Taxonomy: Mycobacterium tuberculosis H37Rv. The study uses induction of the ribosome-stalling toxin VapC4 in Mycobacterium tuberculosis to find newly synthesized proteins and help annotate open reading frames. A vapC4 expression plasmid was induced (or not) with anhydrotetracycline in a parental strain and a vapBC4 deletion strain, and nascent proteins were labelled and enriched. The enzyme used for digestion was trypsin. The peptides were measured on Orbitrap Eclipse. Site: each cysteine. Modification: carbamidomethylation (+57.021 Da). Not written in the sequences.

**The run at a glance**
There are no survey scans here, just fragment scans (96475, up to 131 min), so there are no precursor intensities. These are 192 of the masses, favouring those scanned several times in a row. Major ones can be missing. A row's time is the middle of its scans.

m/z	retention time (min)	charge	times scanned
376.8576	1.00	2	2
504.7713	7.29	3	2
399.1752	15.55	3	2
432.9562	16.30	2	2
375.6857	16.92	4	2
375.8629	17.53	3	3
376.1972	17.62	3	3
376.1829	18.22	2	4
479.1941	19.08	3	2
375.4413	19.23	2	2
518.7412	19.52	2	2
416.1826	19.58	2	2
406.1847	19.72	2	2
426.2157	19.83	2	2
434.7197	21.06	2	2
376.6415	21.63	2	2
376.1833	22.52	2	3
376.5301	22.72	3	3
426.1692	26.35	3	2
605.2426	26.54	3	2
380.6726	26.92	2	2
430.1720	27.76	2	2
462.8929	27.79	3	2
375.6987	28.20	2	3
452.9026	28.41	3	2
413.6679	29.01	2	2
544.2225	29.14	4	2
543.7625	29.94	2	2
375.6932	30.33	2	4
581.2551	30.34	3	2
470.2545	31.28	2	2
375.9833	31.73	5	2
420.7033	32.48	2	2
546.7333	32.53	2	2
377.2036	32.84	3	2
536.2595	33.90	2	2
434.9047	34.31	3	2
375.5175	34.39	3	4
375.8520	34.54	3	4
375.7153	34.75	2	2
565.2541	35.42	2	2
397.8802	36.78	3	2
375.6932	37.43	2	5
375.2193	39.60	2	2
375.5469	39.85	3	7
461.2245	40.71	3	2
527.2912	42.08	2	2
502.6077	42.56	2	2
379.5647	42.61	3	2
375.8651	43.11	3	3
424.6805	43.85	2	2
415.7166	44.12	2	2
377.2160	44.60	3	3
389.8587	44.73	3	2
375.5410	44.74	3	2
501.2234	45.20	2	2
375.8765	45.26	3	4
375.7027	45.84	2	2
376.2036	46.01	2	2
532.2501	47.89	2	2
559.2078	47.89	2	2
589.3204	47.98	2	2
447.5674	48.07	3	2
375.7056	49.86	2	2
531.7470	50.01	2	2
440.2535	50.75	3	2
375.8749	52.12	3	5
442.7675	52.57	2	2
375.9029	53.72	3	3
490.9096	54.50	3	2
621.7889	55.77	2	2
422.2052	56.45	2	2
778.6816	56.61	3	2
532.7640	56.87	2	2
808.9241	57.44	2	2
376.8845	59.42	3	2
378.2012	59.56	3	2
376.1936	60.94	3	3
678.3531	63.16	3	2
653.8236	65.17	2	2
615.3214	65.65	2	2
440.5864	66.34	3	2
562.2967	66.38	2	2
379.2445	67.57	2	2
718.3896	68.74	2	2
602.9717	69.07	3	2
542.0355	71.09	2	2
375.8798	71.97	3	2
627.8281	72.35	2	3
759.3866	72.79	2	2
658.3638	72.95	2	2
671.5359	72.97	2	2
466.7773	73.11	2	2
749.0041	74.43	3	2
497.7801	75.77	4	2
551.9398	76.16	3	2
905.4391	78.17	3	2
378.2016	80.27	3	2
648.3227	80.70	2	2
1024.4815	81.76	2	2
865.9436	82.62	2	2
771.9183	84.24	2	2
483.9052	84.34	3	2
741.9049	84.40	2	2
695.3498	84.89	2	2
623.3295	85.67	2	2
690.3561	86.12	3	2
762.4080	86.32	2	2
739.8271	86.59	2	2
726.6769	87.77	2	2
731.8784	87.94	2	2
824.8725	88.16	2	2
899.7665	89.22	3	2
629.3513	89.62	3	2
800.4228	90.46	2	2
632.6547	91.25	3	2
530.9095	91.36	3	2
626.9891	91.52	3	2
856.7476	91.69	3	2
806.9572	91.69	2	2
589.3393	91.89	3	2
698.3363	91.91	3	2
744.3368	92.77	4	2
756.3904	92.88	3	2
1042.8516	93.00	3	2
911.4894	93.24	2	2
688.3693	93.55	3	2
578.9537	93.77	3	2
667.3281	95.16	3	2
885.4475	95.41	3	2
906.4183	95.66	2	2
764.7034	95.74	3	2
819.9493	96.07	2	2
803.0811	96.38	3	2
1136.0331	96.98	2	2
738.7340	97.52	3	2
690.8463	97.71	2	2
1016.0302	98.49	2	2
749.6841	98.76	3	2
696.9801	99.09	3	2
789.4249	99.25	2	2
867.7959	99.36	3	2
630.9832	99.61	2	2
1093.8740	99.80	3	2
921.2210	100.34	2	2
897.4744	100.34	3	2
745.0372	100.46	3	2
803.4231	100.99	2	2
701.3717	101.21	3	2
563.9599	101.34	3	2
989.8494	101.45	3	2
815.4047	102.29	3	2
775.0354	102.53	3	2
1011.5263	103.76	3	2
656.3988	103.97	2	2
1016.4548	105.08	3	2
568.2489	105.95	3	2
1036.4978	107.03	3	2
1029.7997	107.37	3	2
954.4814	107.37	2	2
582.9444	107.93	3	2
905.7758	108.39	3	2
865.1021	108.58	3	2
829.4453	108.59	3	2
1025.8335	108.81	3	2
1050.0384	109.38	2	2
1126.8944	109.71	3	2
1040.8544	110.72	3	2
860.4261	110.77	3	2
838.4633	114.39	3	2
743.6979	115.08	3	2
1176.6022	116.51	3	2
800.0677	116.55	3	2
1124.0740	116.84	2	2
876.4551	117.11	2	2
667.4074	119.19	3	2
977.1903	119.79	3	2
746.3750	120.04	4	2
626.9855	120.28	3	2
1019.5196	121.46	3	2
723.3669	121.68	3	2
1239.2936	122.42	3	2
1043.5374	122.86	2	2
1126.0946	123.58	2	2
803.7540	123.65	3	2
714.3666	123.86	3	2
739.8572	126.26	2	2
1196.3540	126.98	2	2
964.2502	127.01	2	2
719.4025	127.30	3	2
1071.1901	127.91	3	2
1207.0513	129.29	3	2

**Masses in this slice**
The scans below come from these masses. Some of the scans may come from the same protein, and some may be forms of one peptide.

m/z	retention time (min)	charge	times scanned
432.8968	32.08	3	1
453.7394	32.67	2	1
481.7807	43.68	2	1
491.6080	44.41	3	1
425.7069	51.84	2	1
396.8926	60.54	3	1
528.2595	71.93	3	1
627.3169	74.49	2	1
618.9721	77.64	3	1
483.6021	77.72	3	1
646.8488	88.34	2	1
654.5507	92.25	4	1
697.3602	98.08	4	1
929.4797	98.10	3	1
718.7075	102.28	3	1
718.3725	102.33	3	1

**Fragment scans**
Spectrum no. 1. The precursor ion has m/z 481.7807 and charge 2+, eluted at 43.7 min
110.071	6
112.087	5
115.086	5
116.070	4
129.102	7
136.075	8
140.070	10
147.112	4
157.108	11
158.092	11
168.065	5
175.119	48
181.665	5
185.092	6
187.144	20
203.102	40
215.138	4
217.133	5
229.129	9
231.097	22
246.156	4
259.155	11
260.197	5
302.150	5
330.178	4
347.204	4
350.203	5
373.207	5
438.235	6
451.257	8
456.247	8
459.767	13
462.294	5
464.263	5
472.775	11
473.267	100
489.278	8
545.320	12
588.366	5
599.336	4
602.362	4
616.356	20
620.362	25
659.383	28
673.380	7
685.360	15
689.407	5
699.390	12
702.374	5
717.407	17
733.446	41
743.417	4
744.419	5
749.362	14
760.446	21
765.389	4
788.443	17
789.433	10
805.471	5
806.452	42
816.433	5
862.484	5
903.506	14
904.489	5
Peptide call: RFGLAATAR (high)
Source protein: Probable cysteine desulfurase (csd, P9WQ69)
Annotated peaks: y1 +R (175.119); y2 +A (246.156); y3 +T (347.204); y5 +AA (489.278); y6 +L (602.362); y7 +G (659.383); y8 +F (806.452); b5 (545.320); b6 +A (616.356); b7 +T (717.407); b8 +A (788.443); y1-H2O (157.108); y1-NH3 (158.092); y2-NH3 (229.129); y3-NH3 (330.178); b7-H2O (699.390); b7-H2O++ (350.203); a6 (588.366); a7 (689.407); a8 (760.446); prec-H2O++ (472.775); prec-NH3++ (473.267); imm R-NH3 (112.087)
Probable co-eluting peptide: TELGTTTIK, charge 2, m/z 482.27; its peaks: y1 (147.112); b2 (231.097); y2 (260.197); y4 (462.294); y6 (620.362); y7 (733.446); y8 (862.484)

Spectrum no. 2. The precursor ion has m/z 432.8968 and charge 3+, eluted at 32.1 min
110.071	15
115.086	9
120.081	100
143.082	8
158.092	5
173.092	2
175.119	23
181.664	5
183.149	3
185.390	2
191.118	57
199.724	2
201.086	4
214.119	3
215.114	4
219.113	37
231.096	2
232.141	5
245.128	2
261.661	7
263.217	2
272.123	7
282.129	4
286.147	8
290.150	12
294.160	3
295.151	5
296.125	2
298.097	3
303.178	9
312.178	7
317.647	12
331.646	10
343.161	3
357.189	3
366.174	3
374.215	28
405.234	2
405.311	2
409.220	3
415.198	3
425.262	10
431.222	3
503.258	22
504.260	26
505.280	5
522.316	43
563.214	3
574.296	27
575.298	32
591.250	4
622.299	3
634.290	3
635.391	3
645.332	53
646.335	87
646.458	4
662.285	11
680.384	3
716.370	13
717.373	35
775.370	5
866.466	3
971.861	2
Peptide call: VGHHCALPLHR (high)
Source protein: Probable cysteine desulfurase (csd, P9WQ69)
Annotated peaks: y1 +R (175.119); y2 +H (312.178); y3 +L (425.262); y4 +P (522.316); y4++ (261.661); y5 +L (635.391); y7 +CA (866.466); b3 +VGH (294.160); b4 +H (431.222); b5 +C (591.250); b5++ (296.125); b6 +A (662.285); b6++ (331.646); b7 +L (775.370); y1-NH3 (158.092); y2-NH3 (295.151); a6 (634.290); imm H (110.071)
Probable co-eluting peptide: FAAAEAAGR, charge 2, m/z 432.22; its peaks: b2 (219.113); y2 (232.141); b3 (290.150); y3 (303.178); y4 (374.215); y5 (503.258); y6 (574.296); y7 (645.332); y8 (716.370)

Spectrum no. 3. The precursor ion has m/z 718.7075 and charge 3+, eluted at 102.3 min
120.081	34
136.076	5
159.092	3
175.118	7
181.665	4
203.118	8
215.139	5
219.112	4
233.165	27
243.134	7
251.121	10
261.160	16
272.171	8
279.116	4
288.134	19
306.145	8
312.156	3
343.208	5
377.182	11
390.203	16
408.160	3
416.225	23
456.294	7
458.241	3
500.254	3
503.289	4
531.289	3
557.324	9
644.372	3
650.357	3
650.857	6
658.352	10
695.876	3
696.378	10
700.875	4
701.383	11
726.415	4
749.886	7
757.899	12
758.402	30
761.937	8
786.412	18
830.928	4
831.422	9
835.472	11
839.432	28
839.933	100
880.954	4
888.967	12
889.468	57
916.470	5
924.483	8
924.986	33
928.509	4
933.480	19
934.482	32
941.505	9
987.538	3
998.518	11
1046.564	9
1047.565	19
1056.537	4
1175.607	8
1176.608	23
Peptide call: ASFAVYNTADEVDRLVAGVR at M+1 (fairly high)
Source protein: Probable cysteine desulfurase (csd, P9WQ69)
Annotated peaks: y1 +R (175.118); y10++ (557.324); y12++ +AD (650.357); y13++ +T (700.875); y14++ +N (757.899); y15++ +Y (839.432); y16++ +V (888.967); y17++ +A (924.483); b3 +ASF (306.145); b4 +A (377.182); b3-H2O (288.134); b5-H2O (458.241); imm F (120.081); imm Y (136.076); y12++ 13C (650.857); y14++ 13C (758.402); y15++ 13C (839.933); y16++ 13C (889.468); y17++ 13C (924.986)

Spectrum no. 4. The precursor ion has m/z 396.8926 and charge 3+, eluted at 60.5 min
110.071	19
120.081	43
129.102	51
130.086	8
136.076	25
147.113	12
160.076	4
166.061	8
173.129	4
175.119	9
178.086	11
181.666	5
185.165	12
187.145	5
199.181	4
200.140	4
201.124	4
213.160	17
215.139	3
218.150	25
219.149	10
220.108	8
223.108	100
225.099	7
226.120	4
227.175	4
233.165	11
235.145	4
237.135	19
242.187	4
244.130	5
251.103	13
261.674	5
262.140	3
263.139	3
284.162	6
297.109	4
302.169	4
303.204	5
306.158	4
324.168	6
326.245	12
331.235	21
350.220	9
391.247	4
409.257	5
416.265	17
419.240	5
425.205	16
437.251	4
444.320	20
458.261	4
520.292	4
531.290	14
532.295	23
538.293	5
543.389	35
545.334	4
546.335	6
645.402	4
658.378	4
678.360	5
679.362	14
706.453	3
Peptide call: IVHSITIKDY (high)
Source protein: Uncharacterized protein Rv1260 (Rv1260, P9WM51)
Annotated peaks: y2 +DY (297.109); y3 +K (425.205); y4 +I (538.293); b2 +IV (213.160); b3 +H (350.220); b4 +S (437.251); b4-H2O (419.240); a2 (185.165); a4 (409.257); imm H (110.071); imm Y (136.076)
Probable co-eluting peptide: SYVLLAK, charge 2, m/z 397.24; its peaks: y1 (147.113); y2 (218.150); b2 (251.103); y3 (331.235); y4 (444.320); y5 (543.389); y6 (706.453)

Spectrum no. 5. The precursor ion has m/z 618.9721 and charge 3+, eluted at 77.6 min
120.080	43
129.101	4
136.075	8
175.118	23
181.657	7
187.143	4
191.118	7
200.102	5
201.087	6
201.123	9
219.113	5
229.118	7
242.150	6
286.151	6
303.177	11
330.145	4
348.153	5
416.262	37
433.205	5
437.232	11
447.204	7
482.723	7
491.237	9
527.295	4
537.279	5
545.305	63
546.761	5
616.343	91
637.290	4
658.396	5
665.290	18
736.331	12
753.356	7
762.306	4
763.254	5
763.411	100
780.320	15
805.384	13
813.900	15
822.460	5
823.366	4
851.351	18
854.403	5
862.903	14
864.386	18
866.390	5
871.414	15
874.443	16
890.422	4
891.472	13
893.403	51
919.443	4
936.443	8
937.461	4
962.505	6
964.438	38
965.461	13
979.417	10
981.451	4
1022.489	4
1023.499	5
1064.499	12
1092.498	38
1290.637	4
Peptide call: IDYRDTEAQFAELQR (high)
Source protein: Uncharacterized protein Rv1260 (Rv1260, P9WM51)
Annotated peaks: y1 +R (175.118); y2 +Q (303.177); y3 +L (416.262); y4 +E (545.305); y5 +A (616.343); y6 +F (763.411); y7 +Q (891.472); y8 +A (962.505); y13++ (813.900); y14++ +D (871.414); b2 +ID (229.118); b7 (893.403); b7++ (447.204); b8 +A (964.438); b8++ (482.723); b9 +Q (1092.498); y2-NH3 (286.151); y4-H2O (527.295); y7-NH3 (874.443); y7-H2O++ (437.232); y9-H2O++ (537.279); y13-NH3++ (805.384); y14-NH3++ (862.903); a2 (201.123); a8 (936.443); a9 (1064.499); internal FA-CO (191.118); internal AQ (200.102); internal EA (201.087); internal FA (219.113); internal LQ (242.150); internal FAE-H2O (330.145); internal FAE (348.153); imm F (120.080); imm Y (136.075)

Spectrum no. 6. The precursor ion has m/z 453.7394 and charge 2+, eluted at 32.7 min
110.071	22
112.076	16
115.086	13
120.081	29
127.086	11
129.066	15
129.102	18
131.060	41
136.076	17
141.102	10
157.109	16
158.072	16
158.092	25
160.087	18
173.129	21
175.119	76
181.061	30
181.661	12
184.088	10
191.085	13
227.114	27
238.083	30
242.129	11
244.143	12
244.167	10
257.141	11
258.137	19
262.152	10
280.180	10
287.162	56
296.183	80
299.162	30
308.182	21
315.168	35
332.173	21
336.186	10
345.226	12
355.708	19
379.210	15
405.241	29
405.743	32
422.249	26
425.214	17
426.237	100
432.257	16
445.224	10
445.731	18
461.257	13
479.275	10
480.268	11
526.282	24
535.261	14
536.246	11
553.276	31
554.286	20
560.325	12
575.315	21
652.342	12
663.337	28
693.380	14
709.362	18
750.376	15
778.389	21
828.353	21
Peptide call: SRHFFGR (fairly high)
Source protein: Probable cysteine desulfurase (csd, P9WQ69)
Annotated peaks: y1 +R (175.119); y3 +FG (379.210); y4 +F (526.282); y5 +H (663.337); y5++ (332.173); b2 +SR (244.143); y1-H2O (157.109); y1-NH3 (158.092); b2-NH3 (227.114); prec-NH3++ (445.224); imm H (110.071); imm F (120.081)

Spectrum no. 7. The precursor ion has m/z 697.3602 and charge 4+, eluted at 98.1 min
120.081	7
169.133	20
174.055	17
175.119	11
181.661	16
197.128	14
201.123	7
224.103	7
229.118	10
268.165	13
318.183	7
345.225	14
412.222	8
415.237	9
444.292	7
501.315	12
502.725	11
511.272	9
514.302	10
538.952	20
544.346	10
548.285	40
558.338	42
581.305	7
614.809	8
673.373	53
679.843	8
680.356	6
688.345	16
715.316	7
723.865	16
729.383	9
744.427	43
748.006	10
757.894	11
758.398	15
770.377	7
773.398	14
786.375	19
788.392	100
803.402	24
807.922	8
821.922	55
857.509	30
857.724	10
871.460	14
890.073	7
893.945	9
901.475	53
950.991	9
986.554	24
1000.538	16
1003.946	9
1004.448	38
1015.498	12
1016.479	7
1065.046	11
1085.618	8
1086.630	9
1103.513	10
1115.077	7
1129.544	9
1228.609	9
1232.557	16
Peptide call: GSPVAFVVEGVHAHDVGQVLDDGGVAVR (fairly high)
Source protein: Probable cysteine desulfurase (csd, P9WQ69)
Annotated peaks: y1 +R (175.119); y3 +AV (345.225); y4 +V (444.292); y5 +G (501.315); y6 +G (558.338); y7 +D (673.373); y8 +D (788.392); y9 +L (901.475); y10 +V (1000.538); y19++ (950.991); y20++ +E (1015.498); y21++ +V (1065.046); b5 (412.222); b18++ (893.945); y8-H2O (770.377); b3-H2O (224.103); b12-H2O++ (581.305); internal PVA (268.165); internal VAF (318.183); internal PVAF (415.237); internal PVAFV (514.302); imm F (120.081)

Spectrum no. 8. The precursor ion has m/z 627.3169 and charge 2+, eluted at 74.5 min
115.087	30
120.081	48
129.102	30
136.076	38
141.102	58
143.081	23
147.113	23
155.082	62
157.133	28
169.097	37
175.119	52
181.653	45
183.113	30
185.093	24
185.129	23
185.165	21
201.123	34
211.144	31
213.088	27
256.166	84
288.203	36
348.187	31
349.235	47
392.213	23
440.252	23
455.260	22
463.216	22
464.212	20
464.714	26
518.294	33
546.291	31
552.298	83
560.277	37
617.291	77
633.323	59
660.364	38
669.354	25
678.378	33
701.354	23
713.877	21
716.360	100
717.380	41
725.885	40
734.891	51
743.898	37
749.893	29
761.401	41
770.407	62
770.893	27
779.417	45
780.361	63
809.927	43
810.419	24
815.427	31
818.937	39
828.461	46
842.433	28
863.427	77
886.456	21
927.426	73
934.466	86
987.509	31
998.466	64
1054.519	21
Peptide call: AALAFM[+15.9949]DTELR (high)
Source protein: Uncharacterized protein Rv1260 (Rv1260, P9WM51)
Annotated peaks: y1 +R (175.119); y2 +L (288.203); y4 +TE (518.294); y5 +D (633.323); y6 +M[+15.9949] (780.361); y7 +F (927.426); y7++ (464.212); y8 +A (998.466); b2 +AA (143.081); b3 +L (256.166); y6-CH4SO (716.360); y7-CH4SO (863.427); y8-CH4SO (934.466); a2 (115.087); imm F (120.081)

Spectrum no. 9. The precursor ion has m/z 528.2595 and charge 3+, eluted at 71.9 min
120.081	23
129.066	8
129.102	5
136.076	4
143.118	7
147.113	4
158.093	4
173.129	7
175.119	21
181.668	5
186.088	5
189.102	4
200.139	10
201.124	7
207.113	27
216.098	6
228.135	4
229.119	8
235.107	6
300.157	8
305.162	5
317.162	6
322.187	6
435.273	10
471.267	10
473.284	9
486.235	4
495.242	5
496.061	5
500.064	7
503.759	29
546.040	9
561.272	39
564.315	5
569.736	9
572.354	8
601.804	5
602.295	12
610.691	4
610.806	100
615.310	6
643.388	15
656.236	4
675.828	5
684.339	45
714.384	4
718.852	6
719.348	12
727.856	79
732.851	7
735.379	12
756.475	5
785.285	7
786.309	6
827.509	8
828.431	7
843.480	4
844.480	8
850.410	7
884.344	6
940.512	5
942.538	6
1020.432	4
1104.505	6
Peptide call: GASFVDRDGNELFR (high)
Source protein: Uncharacterized protein Rv1260 (Rv1260, P9WM51)
Annotated peaks: y1 +R (175.119); y2 +F (322.187); y3 +L (435.273); y4 +E (564.315); y6 +GN (735.379); y7 +D (850.410); y8++ +R (503.759); y9++ +D (561.272); y10++ +V (610.806); y11++ +F (684.339); y12++ +S (727.856); b2 +GA (129.066); b3 +S (216.098); y1-NH3 (158.093); y2-NH3 (305.162); y8-NH3++ (495.242); y9-NH3 (1104.505); y10-H2O++ (601.804); y10-NH3++ (602.295); y11-NH3++ (675.828); y12-H2O++ (718.852); y12-NH3++ (719.348); internal SF-CO (207.113); internal SF (235.107); internal VDRD (486.235); imm F (120.081)
Probable co-eluting peptide: IDALAVGLQR, charge 2, m/z 528.31; its peaks: b2 (229.119); b3 (300.157); y4 (473.284); y5 (572.354); y6 (643.388); y7 (756.475); y8 (827.509); y9 (942.538)

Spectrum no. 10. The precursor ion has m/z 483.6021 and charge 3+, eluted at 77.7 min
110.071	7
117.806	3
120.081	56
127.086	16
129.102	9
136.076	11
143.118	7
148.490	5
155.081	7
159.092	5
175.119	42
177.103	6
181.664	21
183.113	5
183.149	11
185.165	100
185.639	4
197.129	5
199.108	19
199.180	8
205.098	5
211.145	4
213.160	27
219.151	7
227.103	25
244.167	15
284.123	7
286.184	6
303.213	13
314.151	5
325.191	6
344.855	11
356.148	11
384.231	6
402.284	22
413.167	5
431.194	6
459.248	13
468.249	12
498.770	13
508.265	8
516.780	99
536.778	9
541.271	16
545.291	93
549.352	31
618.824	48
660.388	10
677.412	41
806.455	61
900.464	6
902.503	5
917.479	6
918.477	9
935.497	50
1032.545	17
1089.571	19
Peptide call: LVFGPEEQFVKR (high)
Source protein: Uncharacterized protein Rv1260 (Rv1260, P9WM51)
Annotated peaks: y1 +R (175.119); y2 +K (303.213); y3 +V (402.284); y4 +F (549.352); y5 +Q (677.412); y6 +E (806.455); y7 +E (935.497); y7++ (468.249); y8 +P (1032.545); y8++ (516.780); y9 +G (1089.571); y9++ (545.291); y10++ +F (618.824); b2 +LV (213.160); y2-NH3 (286.184); y5-NH3 (660.388); y7-H2O (917.479); y7-NH3 (918.477); y7-H2O++ (459.248); y8-NH3++ (508.265); y9-NH3++ (536.778); a2 (185.165); internal GP-CO (127.086); internal GP (155.081); internal FG-CO (177.103); internal PE-CO (199.108); internal FG (205.098); internal PE (227.103); internal GPE (284.123); internal PEE (356.148); internal GPEE (413.167); internal FGPE (431.194); imm F (120.081)

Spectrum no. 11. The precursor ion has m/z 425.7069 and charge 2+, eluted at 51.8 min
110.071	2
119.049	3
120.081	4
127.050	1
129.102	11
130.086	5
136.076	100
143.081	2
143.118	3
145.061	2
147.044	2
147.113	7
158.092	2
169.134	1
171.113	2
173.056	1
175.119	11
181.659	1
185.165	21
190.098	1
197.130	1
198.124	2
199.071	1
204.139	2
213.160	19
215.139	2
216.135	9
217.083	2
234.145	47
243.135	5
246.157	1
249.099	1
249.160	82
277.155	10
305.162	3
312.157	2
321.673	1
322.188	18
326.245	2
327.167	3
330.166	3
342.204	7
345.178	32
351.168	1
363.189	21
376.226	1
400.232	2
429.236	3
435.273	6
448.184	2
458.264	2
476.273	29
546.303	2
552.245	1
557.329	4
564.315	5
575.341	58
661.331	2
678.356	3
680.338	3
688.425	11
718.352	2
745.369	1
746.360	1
Against scan 9, the neutral mass is about 732.36 Da lighter. Shared peaks include scan 9's y1, y2, y3 and y4.
Peptide call: DGNELFR (fairly high)
Source protein: Uncharacterized protein Rv1260 (Rv1260, P9WM51)
Annotated peaks: y1 +R (175.119); y2 +F (322.188); y3 +L (435.273); y4 +E (564.315); y5 +N (678.356); b2 +DG (173.056); y1-NH3 (158.092); y2-NH3 (305.162); y4-H2O (546.303); y5-NH3 (661.331); y6-NH3 (718.352); a2 (145.061); imm F (120.081)
Probable co-eluting peptide: YIVLESK, charge 2, m/z 426.25; its peaks: y1 (147.113); y2 (234.145); b2 (277.155); y3 (363.189); b3 (376.226); y4 (476.273); y5 (575.341); y6 (688.425)

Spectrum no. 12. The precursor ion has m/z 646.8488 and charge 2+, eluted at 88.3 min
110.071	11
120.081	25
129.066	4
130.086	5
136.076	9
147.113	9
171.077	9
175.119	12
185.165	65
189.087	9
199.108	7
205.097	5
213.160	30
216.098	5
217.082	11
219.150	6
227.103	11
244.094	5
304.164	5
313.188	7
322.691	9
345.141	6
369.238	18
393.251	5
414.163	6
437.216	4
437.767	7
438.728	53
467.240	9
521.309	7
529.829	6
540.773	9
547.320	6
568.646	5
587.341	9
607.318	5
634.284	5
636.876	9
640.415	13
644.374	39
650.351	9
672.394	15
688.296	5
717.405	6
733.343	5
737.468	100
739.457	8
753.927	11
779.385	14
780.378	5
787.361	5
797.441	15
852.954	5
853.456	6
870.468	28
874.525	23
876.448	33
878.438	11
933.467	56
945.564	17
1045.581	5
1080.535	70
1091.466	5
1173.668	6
Against scan 10, the neutral mass is about 156.10 Da lighter. Shared peaks include scan 10's b2. Moved by the same mass: scan 10's y2 to 147.113 (y1 here), y4 to 393.251 (y3 here), y5 to 521.309 (y4 here), y6 to 650.351 (y5 here), y8 to 876.448 (y7 here).
Peptide call: LVFGPEEQFVK (high)
Source protein: Uncharacterized protein Rv1260 (Rv1260, P9WM51)
Annotated peaks: y1 +K (147.113); y3 +FV (393.251); y4 +Q (521.309); y5 +E (650.351); y7 +PE (876.448); y7++ (438.728); y8 +G (933.467); y8++ (467.240); y9 +F (1080.535); y9++ (540.773); b2 +LV (213.160); y1-NH3 (130.086); a2 (185.165); internal PE-CO (199.108); internal FG (205.097); internal PE (227.103); internal VFG (304.164); imm F (120.081)
Probable co-eluting peptide: TDQSYAVDIAHPPAALLR, charge 3, m/z 646.67; its peaks: y1 (175.119); b2 (217.082); b3 (345.141); y6 (640.415); y7 (737.468); y8 (874.525); y9 (945.564); y11 (1173.668)

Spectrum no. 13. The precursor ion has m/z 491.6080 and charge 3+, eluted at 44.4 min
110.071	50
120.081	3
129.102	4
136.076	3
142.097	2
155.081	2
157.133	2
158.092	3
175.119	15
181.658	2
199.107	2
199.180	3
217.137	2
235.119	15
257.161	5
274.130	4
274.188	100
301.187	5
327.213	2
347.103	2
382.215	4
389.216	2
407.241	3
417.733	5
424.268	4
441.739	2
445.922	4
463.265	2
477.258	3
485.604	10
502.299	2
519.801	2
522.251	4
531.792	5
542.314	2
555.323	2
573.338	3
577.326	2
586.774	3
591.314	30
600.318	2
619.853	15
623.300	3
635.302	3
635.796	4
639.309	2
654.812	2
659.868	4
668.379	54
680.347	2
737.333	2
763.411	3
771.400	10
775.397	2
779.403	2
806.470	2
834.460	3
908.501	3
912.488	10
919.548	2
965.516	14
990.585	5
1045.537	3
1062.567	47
Peptide call: HPGLRPGGQAIDVR (high)
Source protein: Uncharacterized protein Rv1260 (Rv1260, P9WM51)
Annotated peaks: y1 +R (175.119); y2 +V (274.188); y3 +D (389.216); y4 +I (502.299); y5 +A (573.338); y9 (912.488); y12++ +GLR (619.853); y13++ +P (668.379); y13+++ (445.922); b2 +HP (235.119); b12++ (600.318); y1-NH3 (158.092); y2-NH3 (257.161); y5-H2O (555.323); y13-NH3++ (659.868); b3-H2O (274.130); b9-H2O++ (441.739); b10-H2O++ (477.258); b12-H2O++ (591.314); prec-H2O+++ (485.604); internal PG (155.081); internal GLR (327.213); internal PGLR (424.268); imm H (110.071)

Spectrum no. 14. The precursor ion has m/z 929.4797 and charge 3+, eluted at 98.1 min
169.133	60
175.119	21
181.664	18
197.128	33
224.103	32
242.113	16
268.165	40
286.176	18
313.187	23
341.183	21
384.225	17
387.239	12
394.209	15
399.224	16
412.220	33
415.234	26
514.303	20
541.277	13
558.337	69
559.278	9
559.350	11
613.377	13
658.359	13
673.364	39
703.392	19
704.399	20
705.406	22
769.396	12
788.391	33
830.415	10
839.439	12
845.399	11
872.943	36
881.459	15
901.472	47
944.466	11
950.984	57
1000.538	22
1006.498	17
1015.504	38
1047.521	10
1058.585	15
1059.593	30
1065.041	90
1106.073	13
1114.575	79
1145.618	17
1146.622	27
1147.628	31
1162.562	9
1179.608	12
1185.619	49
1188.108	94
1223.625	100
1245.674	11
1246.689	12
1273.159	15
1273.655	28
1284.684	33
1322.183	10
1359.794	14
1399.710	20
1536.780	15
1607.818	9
Same neutral mass as scan 7, in a different charge state and at about the same time. Recurring here: scan 7's y6, y7, y8, y9, y10, y19++, y20++ and y21++.
Peptide call: GSPVAFVVEGVHAHDVGQVLDDGGVAVR (high)
Source protein: Probable cysteine desulfurase (csd, P9WQ69)
Annotated peaks: y1 +R (175.119); y6 (558.337); y7 +D (673.364); y8 +D (788.391); y9 +L (901.472); y10 +V (1000.538); y12 +GQ (1185.619); y13 +V (1284.684); y14 +D (1399.710); y15 +H (1536.780); y16 +A (1607.818); y17++ +H (872.943); y19++ +GV (950.984); y20++ +E (1015.504); y21++ +V (1065.041); y22++ +V (1114.575); y23++ +F (1188.108); y24++ +A (1223.625); y25++ +V (1273.159); y26+++ +P (881.459); b3 +GSP (242.113); b4 +V (341.183); b5 +A (412.220); b6 +F (559.278); b7 +V (658.359); b12 (1179.608); y20-H2O++ (1006.498); y22-NH3++ (1106.073); b3-H2O (224.103); b5-H2O (394.209); b6-H2O (541.277); a4 (313.187); a5 (384.225); internal PV-CO (169.133); internal PV (197.128); internal PVA (268.165); internal PVAF (415.234); internal PVAFV (514.303); y25++ 13C (1273.655)

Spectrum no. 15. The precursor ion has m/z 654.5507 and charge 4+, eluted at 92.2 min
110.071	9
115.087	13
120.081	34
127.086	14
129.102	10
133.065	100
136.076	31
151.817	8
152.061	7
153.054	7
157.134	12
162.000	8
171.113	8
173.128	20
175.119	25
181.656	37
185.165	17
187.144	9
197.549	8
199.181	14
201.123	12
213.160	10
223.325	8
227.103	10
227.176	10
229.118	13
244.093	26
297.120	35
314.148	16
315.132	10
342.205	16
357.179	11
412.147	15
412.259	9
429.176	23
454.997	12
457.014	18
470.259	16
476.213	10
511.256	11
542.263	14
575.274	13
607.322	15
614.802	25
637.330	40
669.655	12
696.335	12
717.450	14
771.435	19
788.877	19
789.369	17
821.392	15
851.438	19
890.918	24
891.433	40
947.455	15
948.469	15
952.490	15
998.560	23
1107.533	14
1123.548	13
Peptide call: AAGDDYQLGFANYHAEFHGFVER at M+1 (fairly high)
Source protein: Uncharacterized protein Rv1260 (Rv1260, P9WM51)
Annotated peaks: y1 +R (175.119); y5 (607.322); y7 +FH (891.433); y10++ +HAE (614.802); y11++ +Y (696.335); y13++ +AN (788.877); y14+++ +F (575.274); y15++ +G (890.918); y16++ +L (947.455); b4 (315.132); b4-H2O (297.120); b5-H2O (412.147); a2 (115.087); internal AGD (244.093); imm H (110.071); imm F (120.081); imm Y (136.076)

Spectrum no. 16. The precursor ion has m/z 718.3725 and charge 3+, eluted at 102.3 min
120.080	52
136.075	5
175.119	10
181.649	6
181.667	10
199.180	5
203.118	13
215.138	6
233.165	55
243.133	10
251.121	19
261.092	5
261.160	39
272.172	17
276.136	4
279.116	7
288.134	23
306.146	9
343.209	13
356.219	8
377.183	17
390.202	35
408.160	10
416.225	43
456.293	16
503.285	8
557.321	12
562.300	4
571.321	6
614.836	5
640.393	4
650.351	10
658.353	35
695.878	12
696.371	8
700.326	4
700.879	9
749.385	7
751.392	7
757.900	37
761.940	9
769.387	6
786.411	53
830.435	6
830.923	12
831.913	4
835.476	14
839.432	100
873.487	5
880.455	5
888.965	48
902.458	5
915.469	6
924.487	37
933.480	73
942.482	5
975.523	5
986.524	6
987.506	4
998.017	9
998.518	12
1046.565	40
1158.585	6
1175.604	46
Peptide call: ASFAVYNTADEVDRLVAGVR (high)
Source protein: Probable cysteine desulfurase (csd, P9WQ69)
Annotated peaks: y1 +R (175.119); y10++ (557.321); y11++ +D (614.836); y12++ +A (650.351); y13++ +T (700.879); y14++ +N (757.900); y15++ +Y (839.432); y16++ +V (888.965); y17++ +A (924.487); y18++ +F (998.017); b3 +ASF (306.146); b4 +A (377.183); y14-NH3++ (749.385); y15-NH3++ (830.923); y16-NH3++ (880.455); b3-H2O (288.134); imm F (120.080); imm Y (136.075); y18++ 13C (998.518)
Probable co-eluting peptide: FLELFQSDLAPR, charge 2, m/z 718.38; its peaks: b2 (261.160); y2 (272.172); y3 (343.209); b3 (390.202); y4 (456.293); b4 (503.285); y5 (571.321); y6 (658.353); y7 (786.411); y8 (933.480); y9 (1046.565); y10 (1175.604)

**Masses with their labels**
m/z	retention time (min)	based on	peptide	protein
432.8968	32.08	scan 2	VGHHCALPLHR	csd
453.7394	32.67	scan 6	SRHFFGR	csd
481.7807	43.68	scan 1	RFGLAATAR	csd
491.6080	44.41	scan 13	HPGLRPGGQAIDVR	Rv1260
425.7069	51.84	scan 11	DGNELFR	Rv1260
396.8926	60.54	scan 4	IVHSITIKDY	Rv1260
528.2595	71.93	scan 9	GASFVDRDGNELFR	Rv1260
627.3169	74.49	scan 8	AALAFM[+15.9949]DTELR	Rv1260
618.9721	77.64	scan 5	IDYRDTEAQFAELQR	Rv1260
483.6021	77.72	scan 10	LVFGPEEQFVKR	Rv1260
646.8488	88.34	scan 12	LVFGPEEQFVK	Rv1260
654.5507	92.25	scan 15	AAGDDYQLGFANYHAEFHGFVER at M+1	Rv1260
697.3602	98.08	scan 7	GSPVAFVVEGVHAHDVGQVLDDGGVAVR	csd
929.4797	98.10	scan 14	GSPVAFVVEGVHAHDVGQVLDDGGVAVR	csd
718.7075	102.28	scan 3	ASFAVYNTADEVDRLVAGVR at M+1	csd
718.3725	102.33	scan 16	ASFAVYNTADEVDRLVAGVR	csd

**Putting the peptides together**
- Scans 1, 2, 3, 6, 7, 14 and 16: 5 peptides of Probable cysteine desulfurase (csd, P9WQ69). These scans cover residues 341-408 and 410-416 of its 417 residues.
- Scans 4, 5, 8, 9, 10, 11, 12, 13 and 15: 9 peptides of Uncharacterized protein Rv1260 (Rv1260, P9WM51). These scans cover residues 33-46, 71-84, 165-176, 219-244, 318-340 and 363-372 of its 372 residues.